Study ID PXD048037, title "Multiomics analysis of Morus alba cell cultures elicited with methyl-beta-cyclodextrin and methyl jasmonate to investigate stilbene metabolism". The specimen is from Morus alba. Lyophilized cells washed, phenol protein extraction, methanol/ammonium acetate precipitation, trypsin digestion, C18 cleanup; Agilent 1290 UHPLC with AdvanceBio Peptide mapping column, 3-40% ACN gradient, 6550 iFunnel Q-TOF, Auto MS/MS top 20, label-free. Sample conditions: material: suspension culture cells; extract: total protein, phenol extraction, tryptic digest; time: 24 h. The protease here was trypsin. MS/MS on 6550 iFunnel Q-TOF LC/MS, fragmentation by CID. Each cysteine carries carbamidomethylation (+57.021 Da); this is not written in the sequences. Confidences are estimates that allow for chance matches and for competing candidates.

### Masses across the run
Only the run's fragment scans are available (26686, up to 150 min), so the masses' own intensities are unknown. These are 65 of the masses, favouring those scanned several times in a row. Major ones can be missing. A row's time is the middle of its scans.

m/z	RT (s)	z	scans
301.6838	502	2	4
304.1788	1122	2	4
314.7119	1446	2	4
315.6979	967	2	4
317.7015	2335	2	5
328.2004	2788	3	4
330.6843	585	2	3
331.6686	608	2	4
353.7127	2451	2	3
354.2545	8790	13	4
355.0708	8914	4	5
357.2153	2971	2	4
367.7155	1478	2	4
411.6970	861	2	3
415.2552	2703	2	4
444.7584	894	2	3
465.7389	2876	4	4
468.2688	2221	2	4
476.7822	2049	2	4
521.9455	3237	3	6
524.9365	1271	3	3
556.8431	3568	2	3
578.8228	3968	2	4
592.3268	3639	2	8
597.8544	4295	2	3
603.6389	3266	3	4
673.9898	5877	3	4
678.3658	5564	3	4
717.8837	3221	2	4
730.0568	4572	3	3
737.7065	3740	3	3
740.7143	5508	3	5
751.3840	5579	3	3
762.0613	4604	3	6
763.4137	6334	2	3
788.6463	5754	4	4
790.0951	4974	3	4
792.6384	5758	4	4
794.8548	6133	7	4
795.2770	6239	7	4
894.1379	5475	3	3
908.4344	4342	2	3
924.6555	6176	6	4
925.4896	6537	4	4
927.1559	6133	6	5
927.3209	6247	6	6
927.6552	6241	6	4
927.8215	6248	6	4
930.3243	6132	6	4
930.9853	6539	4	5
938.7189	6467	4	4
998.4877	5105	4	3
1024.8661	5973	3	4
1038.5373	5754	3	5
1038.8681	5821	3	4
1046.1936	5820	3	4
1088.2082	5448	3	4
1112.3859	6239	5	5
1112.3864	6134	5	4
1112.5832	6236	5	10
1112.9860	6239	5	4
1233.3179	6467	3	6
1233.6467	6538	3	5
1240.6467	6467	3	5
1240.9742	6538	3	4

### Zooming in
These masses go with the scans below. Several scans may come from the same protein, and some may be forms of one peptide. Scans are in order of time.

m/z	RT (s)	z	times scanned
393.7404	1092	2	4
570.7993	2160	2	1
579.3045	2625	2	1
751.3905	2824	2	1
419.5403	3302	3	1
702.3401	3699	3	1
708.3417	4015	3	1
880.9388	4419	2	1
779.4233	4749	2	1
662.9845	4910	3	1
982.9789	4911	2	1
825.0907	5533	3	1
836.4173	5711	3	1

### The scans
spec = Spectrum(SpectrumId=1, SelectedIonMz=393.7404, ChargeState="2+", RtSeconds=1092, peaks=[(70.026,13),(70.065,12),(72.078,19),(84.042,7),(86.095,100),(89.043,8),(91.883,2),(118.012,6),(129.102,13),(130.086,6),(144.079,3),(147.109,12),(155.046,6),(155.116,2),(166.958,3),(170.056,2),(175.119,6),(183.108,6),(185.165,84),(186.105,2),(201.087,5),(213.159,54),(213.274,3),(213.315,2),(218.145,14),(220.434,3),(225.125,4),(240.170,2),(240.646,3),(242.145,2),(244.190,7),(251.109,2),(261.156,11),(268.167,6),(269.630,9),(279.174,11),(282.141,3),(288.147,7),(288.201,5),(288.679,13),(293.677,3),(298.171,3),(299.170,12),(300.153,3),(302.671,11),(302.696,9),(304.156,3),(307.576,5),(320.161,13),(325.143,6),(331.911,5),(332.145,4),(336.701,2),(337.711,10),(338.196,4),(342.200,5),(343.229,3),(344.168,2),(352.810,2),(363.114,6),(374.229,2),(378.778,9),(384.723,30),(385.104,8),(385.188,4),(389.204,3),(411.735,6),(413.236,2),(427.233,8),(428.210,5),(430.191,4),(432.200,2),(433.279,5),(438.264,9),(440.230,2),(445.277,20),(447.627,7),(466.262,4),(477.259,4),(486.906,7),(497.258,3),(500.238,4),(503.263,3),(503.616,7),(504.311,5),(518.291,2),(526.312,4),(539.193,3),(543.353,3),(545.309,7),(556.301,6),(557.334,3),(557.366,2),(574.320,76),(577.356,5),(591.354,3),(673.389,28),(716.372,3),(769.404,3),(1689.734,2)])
Proposed sequence: IVEAINK
Reliability: probable
Protein: Band 7 domain-containing protein (L484_001583, W9QC73, Morus notabilis)
Fragment assignments: 72.08 imm. V, 86.10 imm. L/I, 129.10 y1-H2O, 130.09 y1-NH3, 185.17 a2, 201.09 internal-EA, 213.16 b2, 261.16 y2, 299.17 internal-AIN, 300.15 internal-VEA, 342.20 b3, 413.24 b4, 445.28 y4, 556.30 y5-H2O, 574.32 y5, 673.39 y6

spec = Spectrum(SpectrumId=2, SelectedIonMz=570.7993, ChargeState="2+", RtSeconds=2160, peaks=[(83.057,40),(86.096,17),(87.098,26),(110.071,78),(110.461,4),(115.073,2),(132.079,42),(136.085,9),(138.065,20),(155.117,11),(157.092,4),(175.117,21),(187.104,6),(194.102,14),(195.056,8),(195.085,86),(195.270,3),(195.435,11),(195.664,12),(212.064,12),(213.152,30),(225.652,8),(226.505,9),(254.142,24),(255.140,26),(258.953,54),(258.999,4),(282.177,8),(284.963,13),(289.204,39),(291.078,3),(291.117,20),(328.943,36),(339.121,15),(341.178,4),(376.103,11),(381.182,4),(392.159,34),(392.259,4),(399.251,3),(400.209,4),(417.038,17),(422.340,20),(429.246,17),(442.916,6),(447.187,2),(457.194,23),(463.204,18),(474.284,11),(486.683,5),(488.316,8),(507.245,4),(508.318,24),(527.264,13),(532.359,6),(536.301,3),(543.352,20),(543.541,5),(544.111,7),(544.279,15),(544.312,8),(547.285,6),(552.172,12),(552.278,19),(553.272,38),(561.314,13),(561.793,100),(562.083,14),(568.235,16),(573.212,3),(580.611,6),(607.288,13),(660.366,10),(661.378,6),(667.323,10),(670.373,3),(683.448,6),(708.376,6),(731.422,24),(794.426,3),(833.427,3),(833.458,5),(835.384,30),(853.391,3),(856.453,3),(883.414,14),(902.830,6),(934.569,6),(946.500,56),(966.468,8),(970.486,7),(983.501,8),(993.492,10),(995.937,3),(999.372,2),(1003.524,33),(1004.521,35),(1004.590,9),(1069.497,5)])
Proposed sequence: HGNTAVSWIR
Reliability: secure
Protein: Peroxidase (L484_024421, W9SLL6, Morus notabilis)
Fragment assignments: 86.10 imm. L/I, 110.07 imm. H, 175.12 y1, 195.09 b2, 291.12 b3-H2O, 392.16 b4-H2O, 463.20 b5-H2O, 474.28 y3, 544.28 y4-NH3, 561.31 y4, 561.79 prec-H2O 2+, 660.37 y5, 667.32 b7, 731.42 y6, 835.38 b8-H2O, 853.39 b8, 946.50 y8, 966.47 b9, 1003.52 y9, 1004.52 y9 13C

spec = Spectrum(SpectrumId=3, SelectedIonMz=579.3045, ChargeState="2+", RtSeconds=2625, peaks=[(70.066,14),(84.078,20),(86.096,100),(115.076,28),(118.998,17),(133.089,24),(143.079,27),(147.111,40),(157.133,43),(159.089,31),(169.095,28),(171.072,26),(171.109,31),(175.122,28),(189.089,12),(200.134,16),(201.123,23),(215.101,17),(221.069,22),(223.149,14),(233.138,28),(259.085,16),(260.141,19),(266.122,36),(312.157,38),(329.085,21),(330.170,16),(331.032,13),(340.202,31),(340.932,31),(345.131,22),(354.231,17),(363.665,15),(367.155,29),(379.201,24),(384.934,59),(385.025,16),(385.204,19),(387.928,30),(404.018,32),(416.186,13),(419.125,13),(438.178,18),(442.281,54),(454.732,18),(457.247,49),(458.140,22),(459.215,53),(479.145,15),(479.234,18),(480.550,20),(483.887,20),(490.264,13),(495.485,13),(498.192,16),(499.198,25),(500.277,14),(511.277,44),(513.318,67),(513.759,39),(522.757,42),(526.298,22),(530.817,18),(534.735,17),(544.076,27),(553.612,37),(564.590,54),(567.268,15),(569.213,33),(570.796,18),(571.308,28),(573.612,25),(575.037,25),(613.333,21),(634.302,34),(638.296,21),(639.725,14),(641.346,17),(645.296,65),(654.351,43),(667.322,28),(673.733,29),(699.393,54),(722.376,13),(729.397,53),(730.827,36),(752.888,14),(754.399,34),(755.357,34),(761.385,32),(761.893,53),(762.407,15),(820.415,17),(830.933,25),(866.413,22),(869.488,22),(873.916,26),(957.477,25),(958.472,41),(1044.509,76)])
Proposed sequence: ISEEWAPAVR
Reliability: secure
Protein: Peptidase M20 dimerisation domain-containing protein (L484_020178, W9QVS6, Morus notabilis)
Fragment assignments: 70.07 imm. P, 86.10 imm. L/I, 159.09 imm. W, 175.12 y1, 201.12 b2, 312.16 b3-H2O, 330.17 b3, 442.28 y4, 459.22 b4, 479.23 y8 2+, 513.32 y5, 513.76 y9-H2O 2+, 522.76 y9 2+, 570.80 prec-NH3 2+, 645.30 b5, 699.39 y6, 866.41 b8-H2O, 957.48 y8, 1044.51 y9

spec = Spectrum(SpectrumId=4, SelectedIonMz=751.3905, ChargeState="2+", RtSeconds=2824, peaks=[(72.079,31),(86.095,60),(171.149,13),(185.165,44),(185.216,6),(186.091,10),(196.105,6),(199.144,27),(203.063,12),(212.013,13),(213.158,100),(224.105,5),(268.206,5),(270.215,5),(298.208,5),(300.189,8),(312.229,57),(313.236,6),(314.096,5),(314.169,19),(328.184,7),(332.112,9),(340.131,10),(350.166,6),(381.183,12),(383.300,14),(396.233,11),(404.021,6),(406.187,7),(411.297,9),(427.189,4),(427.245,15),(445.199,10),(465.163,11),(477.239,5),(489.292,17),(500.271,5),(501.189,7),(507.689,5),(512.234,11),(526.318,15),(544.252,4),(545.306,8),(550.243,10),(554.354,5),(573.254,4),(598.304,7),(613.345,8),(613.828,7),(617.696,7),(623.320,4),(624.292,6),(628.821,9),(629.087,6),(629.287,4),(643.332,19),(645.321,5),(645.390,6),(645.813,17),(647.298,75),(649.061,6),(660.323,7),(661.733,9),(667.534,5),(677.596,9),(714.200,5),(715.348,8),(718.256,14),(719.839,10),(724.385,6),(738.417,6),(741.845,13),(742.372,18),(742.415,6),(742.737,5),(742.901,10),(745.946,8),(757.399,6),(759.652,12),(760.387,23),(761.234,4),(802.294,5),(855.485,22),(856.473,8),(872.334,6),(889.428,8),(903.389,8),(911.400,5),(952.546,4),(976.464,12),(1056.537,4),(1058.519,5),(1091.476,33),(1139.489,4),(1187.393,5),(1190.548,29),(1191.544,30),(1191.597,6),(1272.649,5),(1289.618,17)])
Proposed sequence: IVVVDSELPGSGSDK
Reliability: secure
Protein: Phospholipase D (L484_025784, W9R3T9, Morus notabilis)
Fragment assignments: 72.08 imm. V, 86.10 imm. L/I, 171.15 internal-VV-CO, 185.17 a2, 199.14 internal-VV, 213.16 b2, 312.23 b3, 314.17 internal-VVD, 383.30 a4, 406.19 y4, 411.30 b4, 526.32 b5, 550.24 y6, 613.35 b6, 629.29 y7-H2O, 645.32 y13 2+, 647.30 y7, 724.39 b7-H2O, 742.37 prec-H2O 2+, 760.39 y8, 855.49 b8, 889.43 y9, 952.55 b9, 976.46 y10, 1091.48 y11, 1190.55 y12, 1191.54 y12 13C, 1289.62 y13

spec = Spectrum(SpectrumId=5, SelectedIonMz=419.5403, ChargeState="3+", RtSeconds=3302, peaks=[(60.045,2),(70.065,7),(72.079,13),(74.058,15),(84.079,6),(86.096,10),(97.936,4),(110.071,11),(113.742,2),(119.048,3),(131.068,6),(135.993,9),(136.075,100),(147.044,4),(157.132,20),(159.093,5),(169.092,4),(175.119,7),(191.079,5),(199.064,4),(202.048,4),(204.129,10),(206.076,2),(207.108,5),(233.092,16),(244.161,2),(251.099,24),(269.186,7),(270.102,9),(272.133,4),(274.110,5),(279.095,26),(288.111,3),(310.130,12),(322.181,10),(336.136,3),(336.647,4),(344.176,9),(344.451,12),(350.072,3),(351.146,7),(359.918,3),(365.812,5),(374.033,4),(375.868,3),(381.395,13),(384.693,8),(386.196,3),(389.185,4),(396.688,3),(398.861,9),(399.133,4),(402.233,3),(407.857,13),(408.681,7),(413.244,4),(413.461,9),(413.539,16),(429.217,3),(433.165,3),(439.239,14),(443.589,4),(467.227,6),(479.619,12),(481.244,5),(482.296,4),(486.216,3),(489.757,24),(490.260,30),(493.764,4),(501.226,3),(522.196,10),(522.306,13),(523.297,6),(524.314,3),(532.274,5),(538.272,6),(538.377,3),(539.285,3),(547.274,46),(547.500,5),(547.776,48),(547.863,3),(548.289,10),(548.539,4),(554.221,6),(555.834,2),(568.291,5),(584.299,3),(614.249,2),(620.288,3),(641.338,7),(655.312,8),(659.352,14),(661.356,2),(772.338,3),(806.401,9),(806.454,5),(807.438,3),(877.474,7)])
Proposed sequence: YDTAFHSLFR
Reliability: secure
Protein: Phospholipase D (L484_025784, W9R3T9, Morus notabilis)
Fragment assignments: 60.05 imm. S, 86.10 imm. L/I, 110.07 imm. H, 136.08 imm. Y, 175.12 y1, 251.10 a2, 279.10 b2, 322.18 y2, 413.54 prec-H2O 3+, 433.17 b4-H2O, 439.24 y7 2+, 481.24 y8-NH3 2+, 489.76 y8 2+, 522.31 y4, 538.27 y9-H2O 2+, 547.27 y9 2+, 547.78 y9 2+ 13C, 659.35 y5, 877.47 y7

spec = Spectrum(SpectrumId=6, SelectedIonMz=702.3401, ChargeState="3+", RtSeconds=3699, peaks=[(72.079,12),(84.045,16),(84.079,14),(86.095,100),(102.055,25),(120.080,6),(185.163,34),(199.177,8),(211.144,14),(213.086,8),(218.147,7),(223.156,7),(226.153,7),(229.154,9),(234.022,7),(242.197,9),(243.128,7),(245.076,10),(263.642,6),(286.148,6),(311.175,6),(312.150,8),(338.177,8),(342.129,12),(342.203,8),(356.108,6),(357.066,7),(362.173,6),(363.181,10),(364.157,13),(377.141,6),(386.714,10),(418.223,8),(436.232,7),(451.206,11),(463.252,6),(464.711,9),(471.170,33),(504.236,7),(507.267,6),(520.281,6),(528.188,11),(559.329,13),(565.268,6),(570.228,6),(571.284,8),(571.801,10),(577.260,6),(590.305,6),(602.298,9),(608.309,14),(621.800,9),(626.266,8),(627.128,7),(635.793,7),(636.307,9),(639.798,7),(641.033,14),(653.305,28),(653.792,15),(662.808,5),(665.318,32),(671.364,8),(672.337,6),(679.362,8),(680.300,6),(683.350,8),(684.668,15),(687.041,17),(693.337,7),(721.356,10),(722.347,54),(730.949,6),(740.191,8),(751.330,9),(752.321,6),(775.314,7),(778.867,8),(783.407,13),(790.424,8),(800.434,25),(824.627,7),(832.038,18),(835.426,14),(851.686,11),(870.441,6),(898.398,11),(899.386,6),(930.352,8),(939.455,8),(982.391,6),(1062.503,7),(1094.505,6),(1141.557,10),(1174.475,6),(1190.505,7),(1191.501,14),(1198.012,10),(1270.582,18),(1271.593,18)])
Proposed sequence: TVHLSYVPDEEIGGFDGAAK
Reliability: probable
Protein: Peptidase M20 dimerisation domain-containing protein (L484_020178, W9QVS6, Morus notabilis)
Fragment assignments: 72.08 imm. V, 84.05 imm. E-H2O, 86.10 imm. L/I, 102.06 imm. E, 120.08 imm. F, 218.15 y2, 338.18 b3, 342.13 internal-PDE, 418.22 y9 2+, 463.25 internal-LSYV, 471.17 internal-PDEE, 520.28 b5-H2O, 571.28 b10 2+, 590.31 y6-H2O, 608.31 y6, 635.79 b11 2+, 653.31 y13 2+, 665.32 y7, 683.35 b6-H2O, 722.35 y8, 800.43 b7, 835.43 y9, 1141.56 b10, 1191.50 y12-NH3, 1270.58 b11, 1271.59 b11 13C

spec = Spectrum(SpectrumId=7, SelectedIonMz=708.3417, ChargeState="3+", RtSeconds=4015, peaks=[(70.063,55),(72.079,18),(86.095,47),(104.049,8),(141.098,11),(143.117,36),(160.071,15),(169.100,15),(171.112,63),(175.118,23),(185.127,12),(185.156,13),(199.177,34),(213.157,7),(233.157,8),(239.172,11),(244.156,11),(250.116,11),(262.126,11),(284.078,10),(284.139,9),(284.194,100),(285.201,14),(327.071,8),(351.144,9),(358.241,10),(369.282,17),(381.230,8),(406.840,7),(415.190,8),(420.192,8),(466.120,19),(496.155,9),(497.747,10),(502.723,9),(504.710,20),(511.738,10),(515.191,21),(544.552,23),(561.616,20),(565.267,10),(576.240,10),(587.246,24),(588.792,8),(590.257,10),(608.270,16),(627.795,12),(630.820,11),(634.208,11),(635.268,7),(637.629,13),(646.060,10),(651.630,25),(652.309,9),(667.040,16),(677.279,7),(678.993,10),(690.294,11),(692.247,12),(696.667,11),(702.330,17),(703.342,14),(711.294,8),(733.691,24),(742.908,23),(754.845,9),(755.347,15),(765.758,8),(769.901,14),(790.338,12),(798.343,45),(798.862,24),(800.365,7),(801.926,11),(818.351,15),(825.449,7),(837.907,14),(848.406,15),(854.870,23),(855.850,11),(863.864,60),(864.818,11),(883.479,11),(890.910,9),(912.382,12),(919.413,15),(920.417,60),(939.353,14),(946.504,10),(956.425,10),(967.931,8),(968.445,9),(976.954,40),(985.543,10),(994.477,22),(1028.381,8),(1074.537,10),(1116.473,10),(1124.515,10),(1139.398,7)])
Proposed sequence: AVLLMSENNPLTDDQGEVR, carrying a sodium ion in place of a proton (+21.982 Da) at an undetermined site
Reliability: probable
Protein: Peroxidase (L484_024421, W9SLL6, Morus notabilis)
Fragment assignments: 70.06 imm. P, 72.08 imm. V, 86.10 imm. L/I, 143.12 a2, 171.11 b2, 175.12 y1, 213.16 internal-VL, 284.19 b3, 565.27 y10 2+, 702.33 prec-H2O 3+, 703.34 y6, 754.85 y13 2+, 755.35 y13 2+ 13C, 798.34 y14 2+, 800.37 y7-H2O, 818.35 y7, 854.87 y15-H2O 2+, 863.86 y15 2+, 919.41 y8, 920.42 y16 2+, 967.93 y17-H2O 2+, 968.45 y17-NH3 2+, 976.95 y17 2+, 994.48 b9

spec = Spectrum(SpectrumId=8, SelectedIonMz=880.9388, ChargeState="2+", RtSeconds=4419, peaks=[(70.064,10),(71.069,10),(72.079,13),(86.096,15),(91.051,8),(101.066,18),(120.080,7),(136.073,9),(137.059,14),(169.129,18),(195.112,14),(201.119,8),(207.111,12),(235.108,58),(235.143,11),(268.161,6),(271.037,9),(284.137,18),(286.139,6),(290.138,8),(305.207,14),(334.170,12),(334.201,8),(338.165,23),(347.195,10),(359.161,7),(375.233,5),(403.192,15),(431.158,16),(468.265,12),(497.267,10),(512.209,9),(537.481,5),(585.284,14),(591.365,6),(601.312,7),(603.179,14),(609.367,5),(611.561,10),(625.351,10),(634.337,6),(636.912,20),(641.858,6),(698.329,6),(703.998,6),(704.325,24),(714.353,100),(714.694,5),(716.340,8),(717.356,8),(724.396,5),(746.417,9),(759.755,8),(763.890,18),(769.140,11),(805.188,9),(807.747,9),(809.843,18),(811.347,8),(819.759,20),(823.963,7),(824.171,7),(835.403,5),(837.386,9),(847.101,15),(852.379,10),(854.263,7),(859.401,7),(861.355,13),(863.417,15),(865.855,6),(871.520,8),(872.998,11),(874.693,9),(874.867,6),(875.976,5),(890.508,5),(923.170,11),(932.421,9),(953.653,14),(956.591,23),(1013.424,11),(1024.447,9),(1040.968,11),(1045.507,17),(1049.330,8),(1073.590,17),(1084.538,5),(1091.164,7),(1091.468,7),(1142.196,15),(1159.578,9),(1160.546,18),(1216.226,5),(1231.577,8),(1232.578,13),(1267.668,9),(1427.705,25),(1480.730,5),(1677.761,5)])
Proposed sequence: AYVPVADILDGEEVDR
Reliability: probable
Protein: Phospholipase D (L484_025784, W9R3T9, Morus notabilis)
Fragment assignments: 70.06 imm. P, 72.08 imm. V, 86.10 imm. L/I, 207.11 a2, 235.11 b2, 286.14 internal-VAD, 704.33 y6, 714.35 y13 2+, 763.89 y14 2+, 932.42 y8, 1045.51 y9, 1160.55 y10, 1231.58 y11, 1427.71 y13

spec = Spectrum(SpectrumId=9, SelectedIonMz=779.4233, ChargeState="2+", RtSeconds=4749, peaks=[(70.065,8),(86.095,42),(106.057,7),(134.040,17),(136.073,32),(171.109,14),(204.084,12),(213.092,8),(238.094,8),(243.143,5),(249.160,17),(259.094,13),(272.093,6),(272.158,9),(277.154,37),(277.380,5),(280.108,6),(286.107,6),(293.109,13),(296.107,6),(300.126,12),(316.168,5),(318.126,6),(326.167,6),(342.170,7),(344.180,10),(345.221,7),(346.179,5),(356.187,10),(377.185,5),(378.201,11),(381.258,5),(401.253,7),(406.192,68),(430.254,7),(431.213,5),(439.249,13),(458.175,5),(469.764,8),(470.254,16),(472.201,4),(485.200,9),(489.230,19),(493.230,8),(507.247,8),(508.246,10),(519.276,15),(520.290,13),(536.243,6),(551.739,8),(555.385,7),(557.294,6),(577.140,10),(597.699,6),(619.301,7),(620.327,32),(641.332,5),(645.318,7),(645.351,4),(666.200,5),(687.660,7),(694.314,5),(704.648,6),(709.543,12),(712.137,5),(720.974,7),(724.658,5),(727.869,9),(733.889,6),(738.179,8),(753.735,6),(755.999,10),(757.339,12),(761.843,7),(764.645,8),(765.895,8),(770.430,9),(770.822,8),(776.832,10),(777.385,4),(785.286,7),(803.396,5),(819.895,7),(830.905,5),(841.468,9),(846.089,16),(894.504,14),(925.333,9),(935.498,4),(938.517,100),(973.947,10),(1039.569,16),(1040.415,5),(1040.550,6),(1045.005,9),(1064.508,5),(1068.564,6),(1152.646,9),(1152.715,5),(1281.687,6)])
Proposed sequence: LYEITPPVNWGIR
Reliability: secure
Protein: Band 7 domain-containing protein (L484_001583, W9QC73, Morus notabilis)
Fragment assignments: 70.07 imm. P, 86.10 imm. L/I, 136.07 imm. Y, 249.16 a2, 277.15 b2, 344.18 internal-EIT, 345.22 y3, 378.20 a3, 406.19 b3, 469.76 y8 2+, 519.28 b4, 520.29 y9 2+, 620.33 b5, 645.35 y5, 770.43 prec-H2O 2+, 841.47 y7, 938.52 y8, 1039.57 y9, 1152.65 y10, 1281.69 y11

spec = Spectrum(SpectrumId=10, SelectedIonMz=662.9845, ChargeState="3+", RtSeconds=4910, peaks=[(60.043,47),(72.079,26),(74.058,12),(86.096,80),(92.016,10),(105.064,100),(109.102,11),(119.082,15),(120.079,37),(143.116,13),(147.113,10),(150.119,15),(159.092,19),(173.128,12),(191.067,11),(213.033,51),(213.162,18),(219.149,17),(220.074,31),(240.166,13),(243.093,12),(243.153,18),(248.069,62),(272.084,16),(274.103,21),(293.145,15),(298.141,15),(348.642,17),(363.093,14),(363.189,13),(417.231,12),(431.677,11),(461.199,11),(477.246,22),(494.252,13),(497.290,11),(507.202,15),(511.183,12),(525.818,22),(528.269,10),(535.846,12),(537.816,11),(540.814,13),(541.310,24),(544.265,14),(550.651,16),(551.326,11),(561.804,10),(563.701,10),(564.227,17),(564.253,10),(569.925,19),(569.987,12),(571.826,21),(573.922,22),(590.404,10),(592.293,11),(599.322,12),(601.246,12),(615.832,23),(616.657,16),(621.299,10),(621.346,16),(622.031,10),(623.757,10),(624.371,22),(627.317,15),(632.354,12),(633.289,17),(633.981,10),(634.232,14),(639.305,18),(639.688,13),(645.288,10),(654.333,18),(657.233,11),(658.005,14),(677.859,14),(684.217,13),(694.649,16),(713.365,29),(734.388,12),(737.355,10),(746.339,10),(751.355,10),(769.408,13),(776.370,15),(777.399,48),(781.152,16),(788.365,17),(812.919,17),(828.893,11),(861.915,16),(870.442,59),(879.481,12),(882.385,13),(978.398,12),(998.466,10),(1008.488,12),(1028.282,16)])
Proposed sequence: unidentified

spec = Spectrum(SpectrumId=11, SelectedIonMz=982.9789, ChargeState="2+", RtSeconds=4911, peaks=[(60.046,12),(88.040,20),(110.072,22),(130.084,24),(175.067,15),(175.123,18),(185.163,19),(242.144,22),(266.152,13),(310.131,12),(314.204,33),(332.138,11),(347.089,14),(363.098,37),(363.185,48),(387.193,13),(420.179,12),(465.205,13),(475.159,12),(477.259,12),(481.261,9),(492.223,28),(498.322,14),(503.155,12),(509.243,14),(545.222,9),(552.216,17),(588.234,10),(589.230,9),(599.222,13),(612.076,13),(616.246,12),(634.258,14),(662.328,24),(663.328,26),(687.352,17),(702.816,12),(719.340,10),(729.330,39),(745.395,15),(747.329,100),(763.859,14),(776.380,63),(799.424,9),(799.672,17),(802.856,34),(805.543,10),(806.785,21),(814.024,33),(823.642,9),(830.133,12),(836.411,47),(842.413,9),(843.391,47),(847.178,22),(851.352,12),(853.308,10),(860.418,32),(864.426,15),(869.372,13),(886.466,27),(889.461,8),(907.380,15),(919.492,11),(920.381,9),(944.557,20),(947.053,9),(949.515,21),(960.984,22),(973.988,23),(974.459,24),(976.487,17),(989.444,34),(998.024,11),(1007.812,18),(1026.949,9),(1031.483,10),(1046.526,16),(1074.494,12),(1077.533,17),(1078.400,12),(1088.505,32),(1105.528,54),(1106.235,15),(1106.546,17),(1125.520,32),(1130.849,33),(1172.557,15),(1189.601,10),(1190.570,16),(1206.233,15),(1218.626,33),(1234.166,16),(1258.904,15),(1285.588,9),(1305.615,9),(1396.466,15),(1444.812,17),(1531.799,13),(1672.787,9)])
Proposed sequence: SCDASLLLESLNGIESEK
Reliability: secure
Protein: Peroxidase (L484_024421, W9SLL6, Morus notabilis)
Fragment assignments: 60.05 a1, 88.04 imm. D, 130.08 y1-NH3, 314.20 internal-SLL, 363.10 b3, 363.19 y3, 492.22 y4, 503.16 b5-H2O, 616.25 b6-H2O, 634.26 b6, 662.33 y6, 729.33 b7-H2O, 747.33 b7, 776.38 y7, 842.41 b8-H2O, 860.42 b8, 889.46 y8, 973.99 prec-H2O 2+, 974.46 prec-NH3 2+, 976.49 y9, 989.44 b9, 1088.51 y10-NH3, 1105.53 y10, 1218.63 y11, 1285.59 b12-H2O, 1444.81 y13, 1531.80 y14, 1672.79 b16-NH3

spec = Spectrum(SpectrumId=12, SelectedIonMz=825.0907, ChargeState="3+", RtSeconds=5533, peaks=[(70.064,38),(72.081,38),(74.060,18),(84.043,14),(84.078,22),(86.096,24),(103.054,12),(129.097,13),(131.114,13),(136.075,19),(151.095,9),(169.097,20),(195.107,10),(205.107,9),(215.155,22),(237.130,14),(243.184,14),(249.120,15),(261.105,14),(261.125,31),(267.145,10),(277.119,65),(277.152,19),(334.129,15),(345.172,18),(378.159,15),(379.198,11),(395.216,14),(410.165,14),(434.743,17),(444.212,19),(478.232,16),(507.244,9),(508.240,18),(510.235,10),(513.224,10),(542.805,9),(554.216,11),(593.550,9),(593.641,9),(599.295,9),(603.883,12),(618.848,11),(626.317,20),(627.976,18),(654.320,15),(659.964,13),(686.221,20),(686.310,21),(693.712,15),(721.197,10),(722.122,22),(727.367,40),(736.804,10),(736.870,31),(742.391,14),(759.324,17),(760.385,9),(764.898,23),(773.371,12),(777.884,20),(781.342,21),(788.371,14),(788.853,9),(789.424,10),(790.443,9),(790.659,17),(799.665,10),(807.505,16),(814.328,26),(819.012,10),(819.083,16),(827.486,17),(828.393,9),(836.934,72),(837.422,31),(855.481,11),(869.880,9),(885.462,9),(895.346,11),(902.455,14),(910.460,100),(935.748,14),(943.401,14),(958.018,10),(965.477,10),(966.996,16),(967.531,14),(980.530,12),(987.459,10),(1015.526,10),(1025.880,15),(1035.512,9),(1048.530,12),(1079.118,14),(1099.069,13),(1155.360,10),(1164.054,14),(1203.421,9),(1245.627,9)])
Proposed sequence: FETYLFSLFNENLKPGPTAER
Reliability: probable
Protein: glucan endo-1,3-beta-D-glucosidase (L484_000600, W9QMR0, Morus notabilis)
Fragment assignments: 70.06 imm. P, 74.06 imm. T, 84.04 imm. E-H2O, 86.10 imm. L/I, 136.08 imm. Y, 249.12 a2, 277.12 b2, 378.16 b3, 507.24 internal-ETYL, 626.32 a5, 654.32 b5, 727.37 y7, 736.87 y13 2+, 819.08 prec-H2O 3+, 836.93 y15 2+, 855.48 y8, 910.46 y16 2+, 958.02 y17-H2O 2+, 967.00 y17 2+, 1048.53 y18 2+, 1099.07 y19 2+

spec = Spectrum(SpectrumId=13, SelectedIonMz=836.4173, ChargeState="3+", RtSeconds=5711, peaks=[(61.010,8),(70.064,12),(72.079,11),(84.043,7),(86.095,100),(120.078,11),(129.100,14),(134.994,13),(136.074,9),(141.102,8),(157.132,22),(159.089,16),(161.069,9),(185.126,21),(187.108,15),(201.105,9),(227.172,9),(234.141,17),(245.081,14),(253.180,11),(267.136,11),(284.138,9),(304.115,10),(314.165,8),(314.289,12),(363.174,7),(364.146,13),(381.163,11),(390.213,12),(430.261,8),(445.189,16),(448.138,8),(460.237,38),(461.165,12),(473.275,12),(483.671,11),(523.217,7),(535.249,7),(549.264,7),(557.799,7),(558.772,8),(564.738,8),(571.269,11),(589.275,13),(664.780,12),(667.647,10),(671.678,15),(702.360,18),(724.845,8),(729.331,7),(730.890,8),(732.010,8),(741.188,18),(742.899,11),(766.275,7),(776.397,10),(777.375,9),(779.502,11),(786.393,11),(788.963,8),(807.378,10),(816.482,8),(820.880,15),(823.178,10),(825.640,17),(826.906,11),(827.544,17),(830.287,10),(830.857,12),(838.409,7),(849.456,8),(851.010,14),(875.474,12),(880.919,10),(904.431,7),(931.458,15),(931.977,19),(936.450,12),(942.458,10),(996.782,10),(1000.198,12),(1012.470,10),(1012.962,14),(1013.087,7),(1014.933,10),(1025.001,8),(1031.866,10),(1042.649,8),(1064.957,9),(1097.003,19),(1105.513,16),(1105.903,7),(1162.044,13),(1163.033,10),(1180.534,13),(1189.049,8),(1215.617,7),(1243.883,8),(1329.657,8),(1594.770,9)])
Proposed sequence: LALWYEHLGMLDESFLEPESK
Reliability: secure
Protein: Phospholipase D (L484_025784, W9R3T9, Morus notabilis)
Fragment assignments: 70.06 imm. P, 84.04 imm. E-H2O, 86.10 imm. L/I, 120.08 imm. F, 129.10 y1-H2O, 136.07 imm. Y, 157.13 a2, 159.09 imm. W, 185.13 b2, 234.14 y2, 364.15 internal-ESF, 445.19 internal-LDES, 460.24 y4, 571.27 y5-H2O, 589.28 y5, 702.36 y6, 776.40 b6, 777.38 b13-H2O 2+, 786.39 b13 2+, 820.88 b14-H2O 2+, 936.45 y8, 1012.47 y17 2+, 1097.00 y18-NH3 2+, 1105.51 y18 2+, 1162.04 y19 2+, 1180.53 y10, 1189.05 y20-NH3 2+, 1594.77 y14

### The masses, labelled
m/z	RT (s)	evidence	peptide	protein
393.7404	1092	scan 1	IVEAINK	Band 7 domain-containing protein (W9QC73)
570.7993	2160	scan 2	HGNTAVSWIR	Peroxidase (W9SLL6)
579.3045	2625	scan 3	ISEEWAPAVR	Peptidase M20 dimerisation domain-containing protein (W9QVS6)
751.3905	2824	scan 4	IVVVDSELPGSGSDK	Phospholipase D (W9R3T9)
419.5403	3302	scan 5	YDTAFHSLFR	Phospholipase D (W9R3T9)
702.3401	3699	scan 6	TVHLSYVPDEEIGGFDGAAK	Peptidase M20 dimerisation domain-containing protein (W9QVS6)
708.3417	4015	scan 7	AVLLMSENNPLTDDQGEVR + a sodium ion in place of a proton (+21.982 Da) (site open)	Peroxidase (W9SLL6)
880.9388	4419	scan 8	AYVPVADILDGEEVDR	Phospholipase D (W9R3T9)
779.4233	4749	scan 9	LYEITPPVNWGIR	Band 7 domain-containing protein (W9QC73)
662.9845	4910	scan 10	unassigned	-
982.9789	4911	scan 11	SCDASLLLESLNGIESEK	Peroxidase (W9SLL6)
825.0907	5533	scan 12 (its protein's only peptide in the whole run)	FETYLFSLFNENLKPGPTAER	glucan endo-1,3-beta-D-glucosidase (W9QMR0) (rests on one peptide)
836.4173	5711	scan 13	LALWYEHLGMLDESFLEPESK	Phospholipase D (W9R3T9)

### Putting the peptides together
- Scans 1 and 9: 2 peptides of Band 7 domain-containing protein (L484_001583, W9QC73, Morus notabilis). These scans cover residues 92-104 and 222-228 of its 459 residues.
- Scans 2, 7 and 11: 3 peptides of Peroxidase (L484_024421, W9SLL6, Morus notabilis). These scans cover residues 58-67, 77-94 and 302-320 of its 327 residues.
- Scans 3 and 6: 2 peptides of Peptidase M20 dimerisation domain-containing protein (L484_020178, W9QVS6, Morus notabilis). These scans cover residues 173-192 and 330-339 of its 425 residues.
- Scans 4, 5, 8 and 13: 4 peptides of Phospholipase D (L484_025784, W9R3T9, Morus notabilis). These scans cover residues 108-123, 334-348, 365-374 and 715-735 of its 808 residues.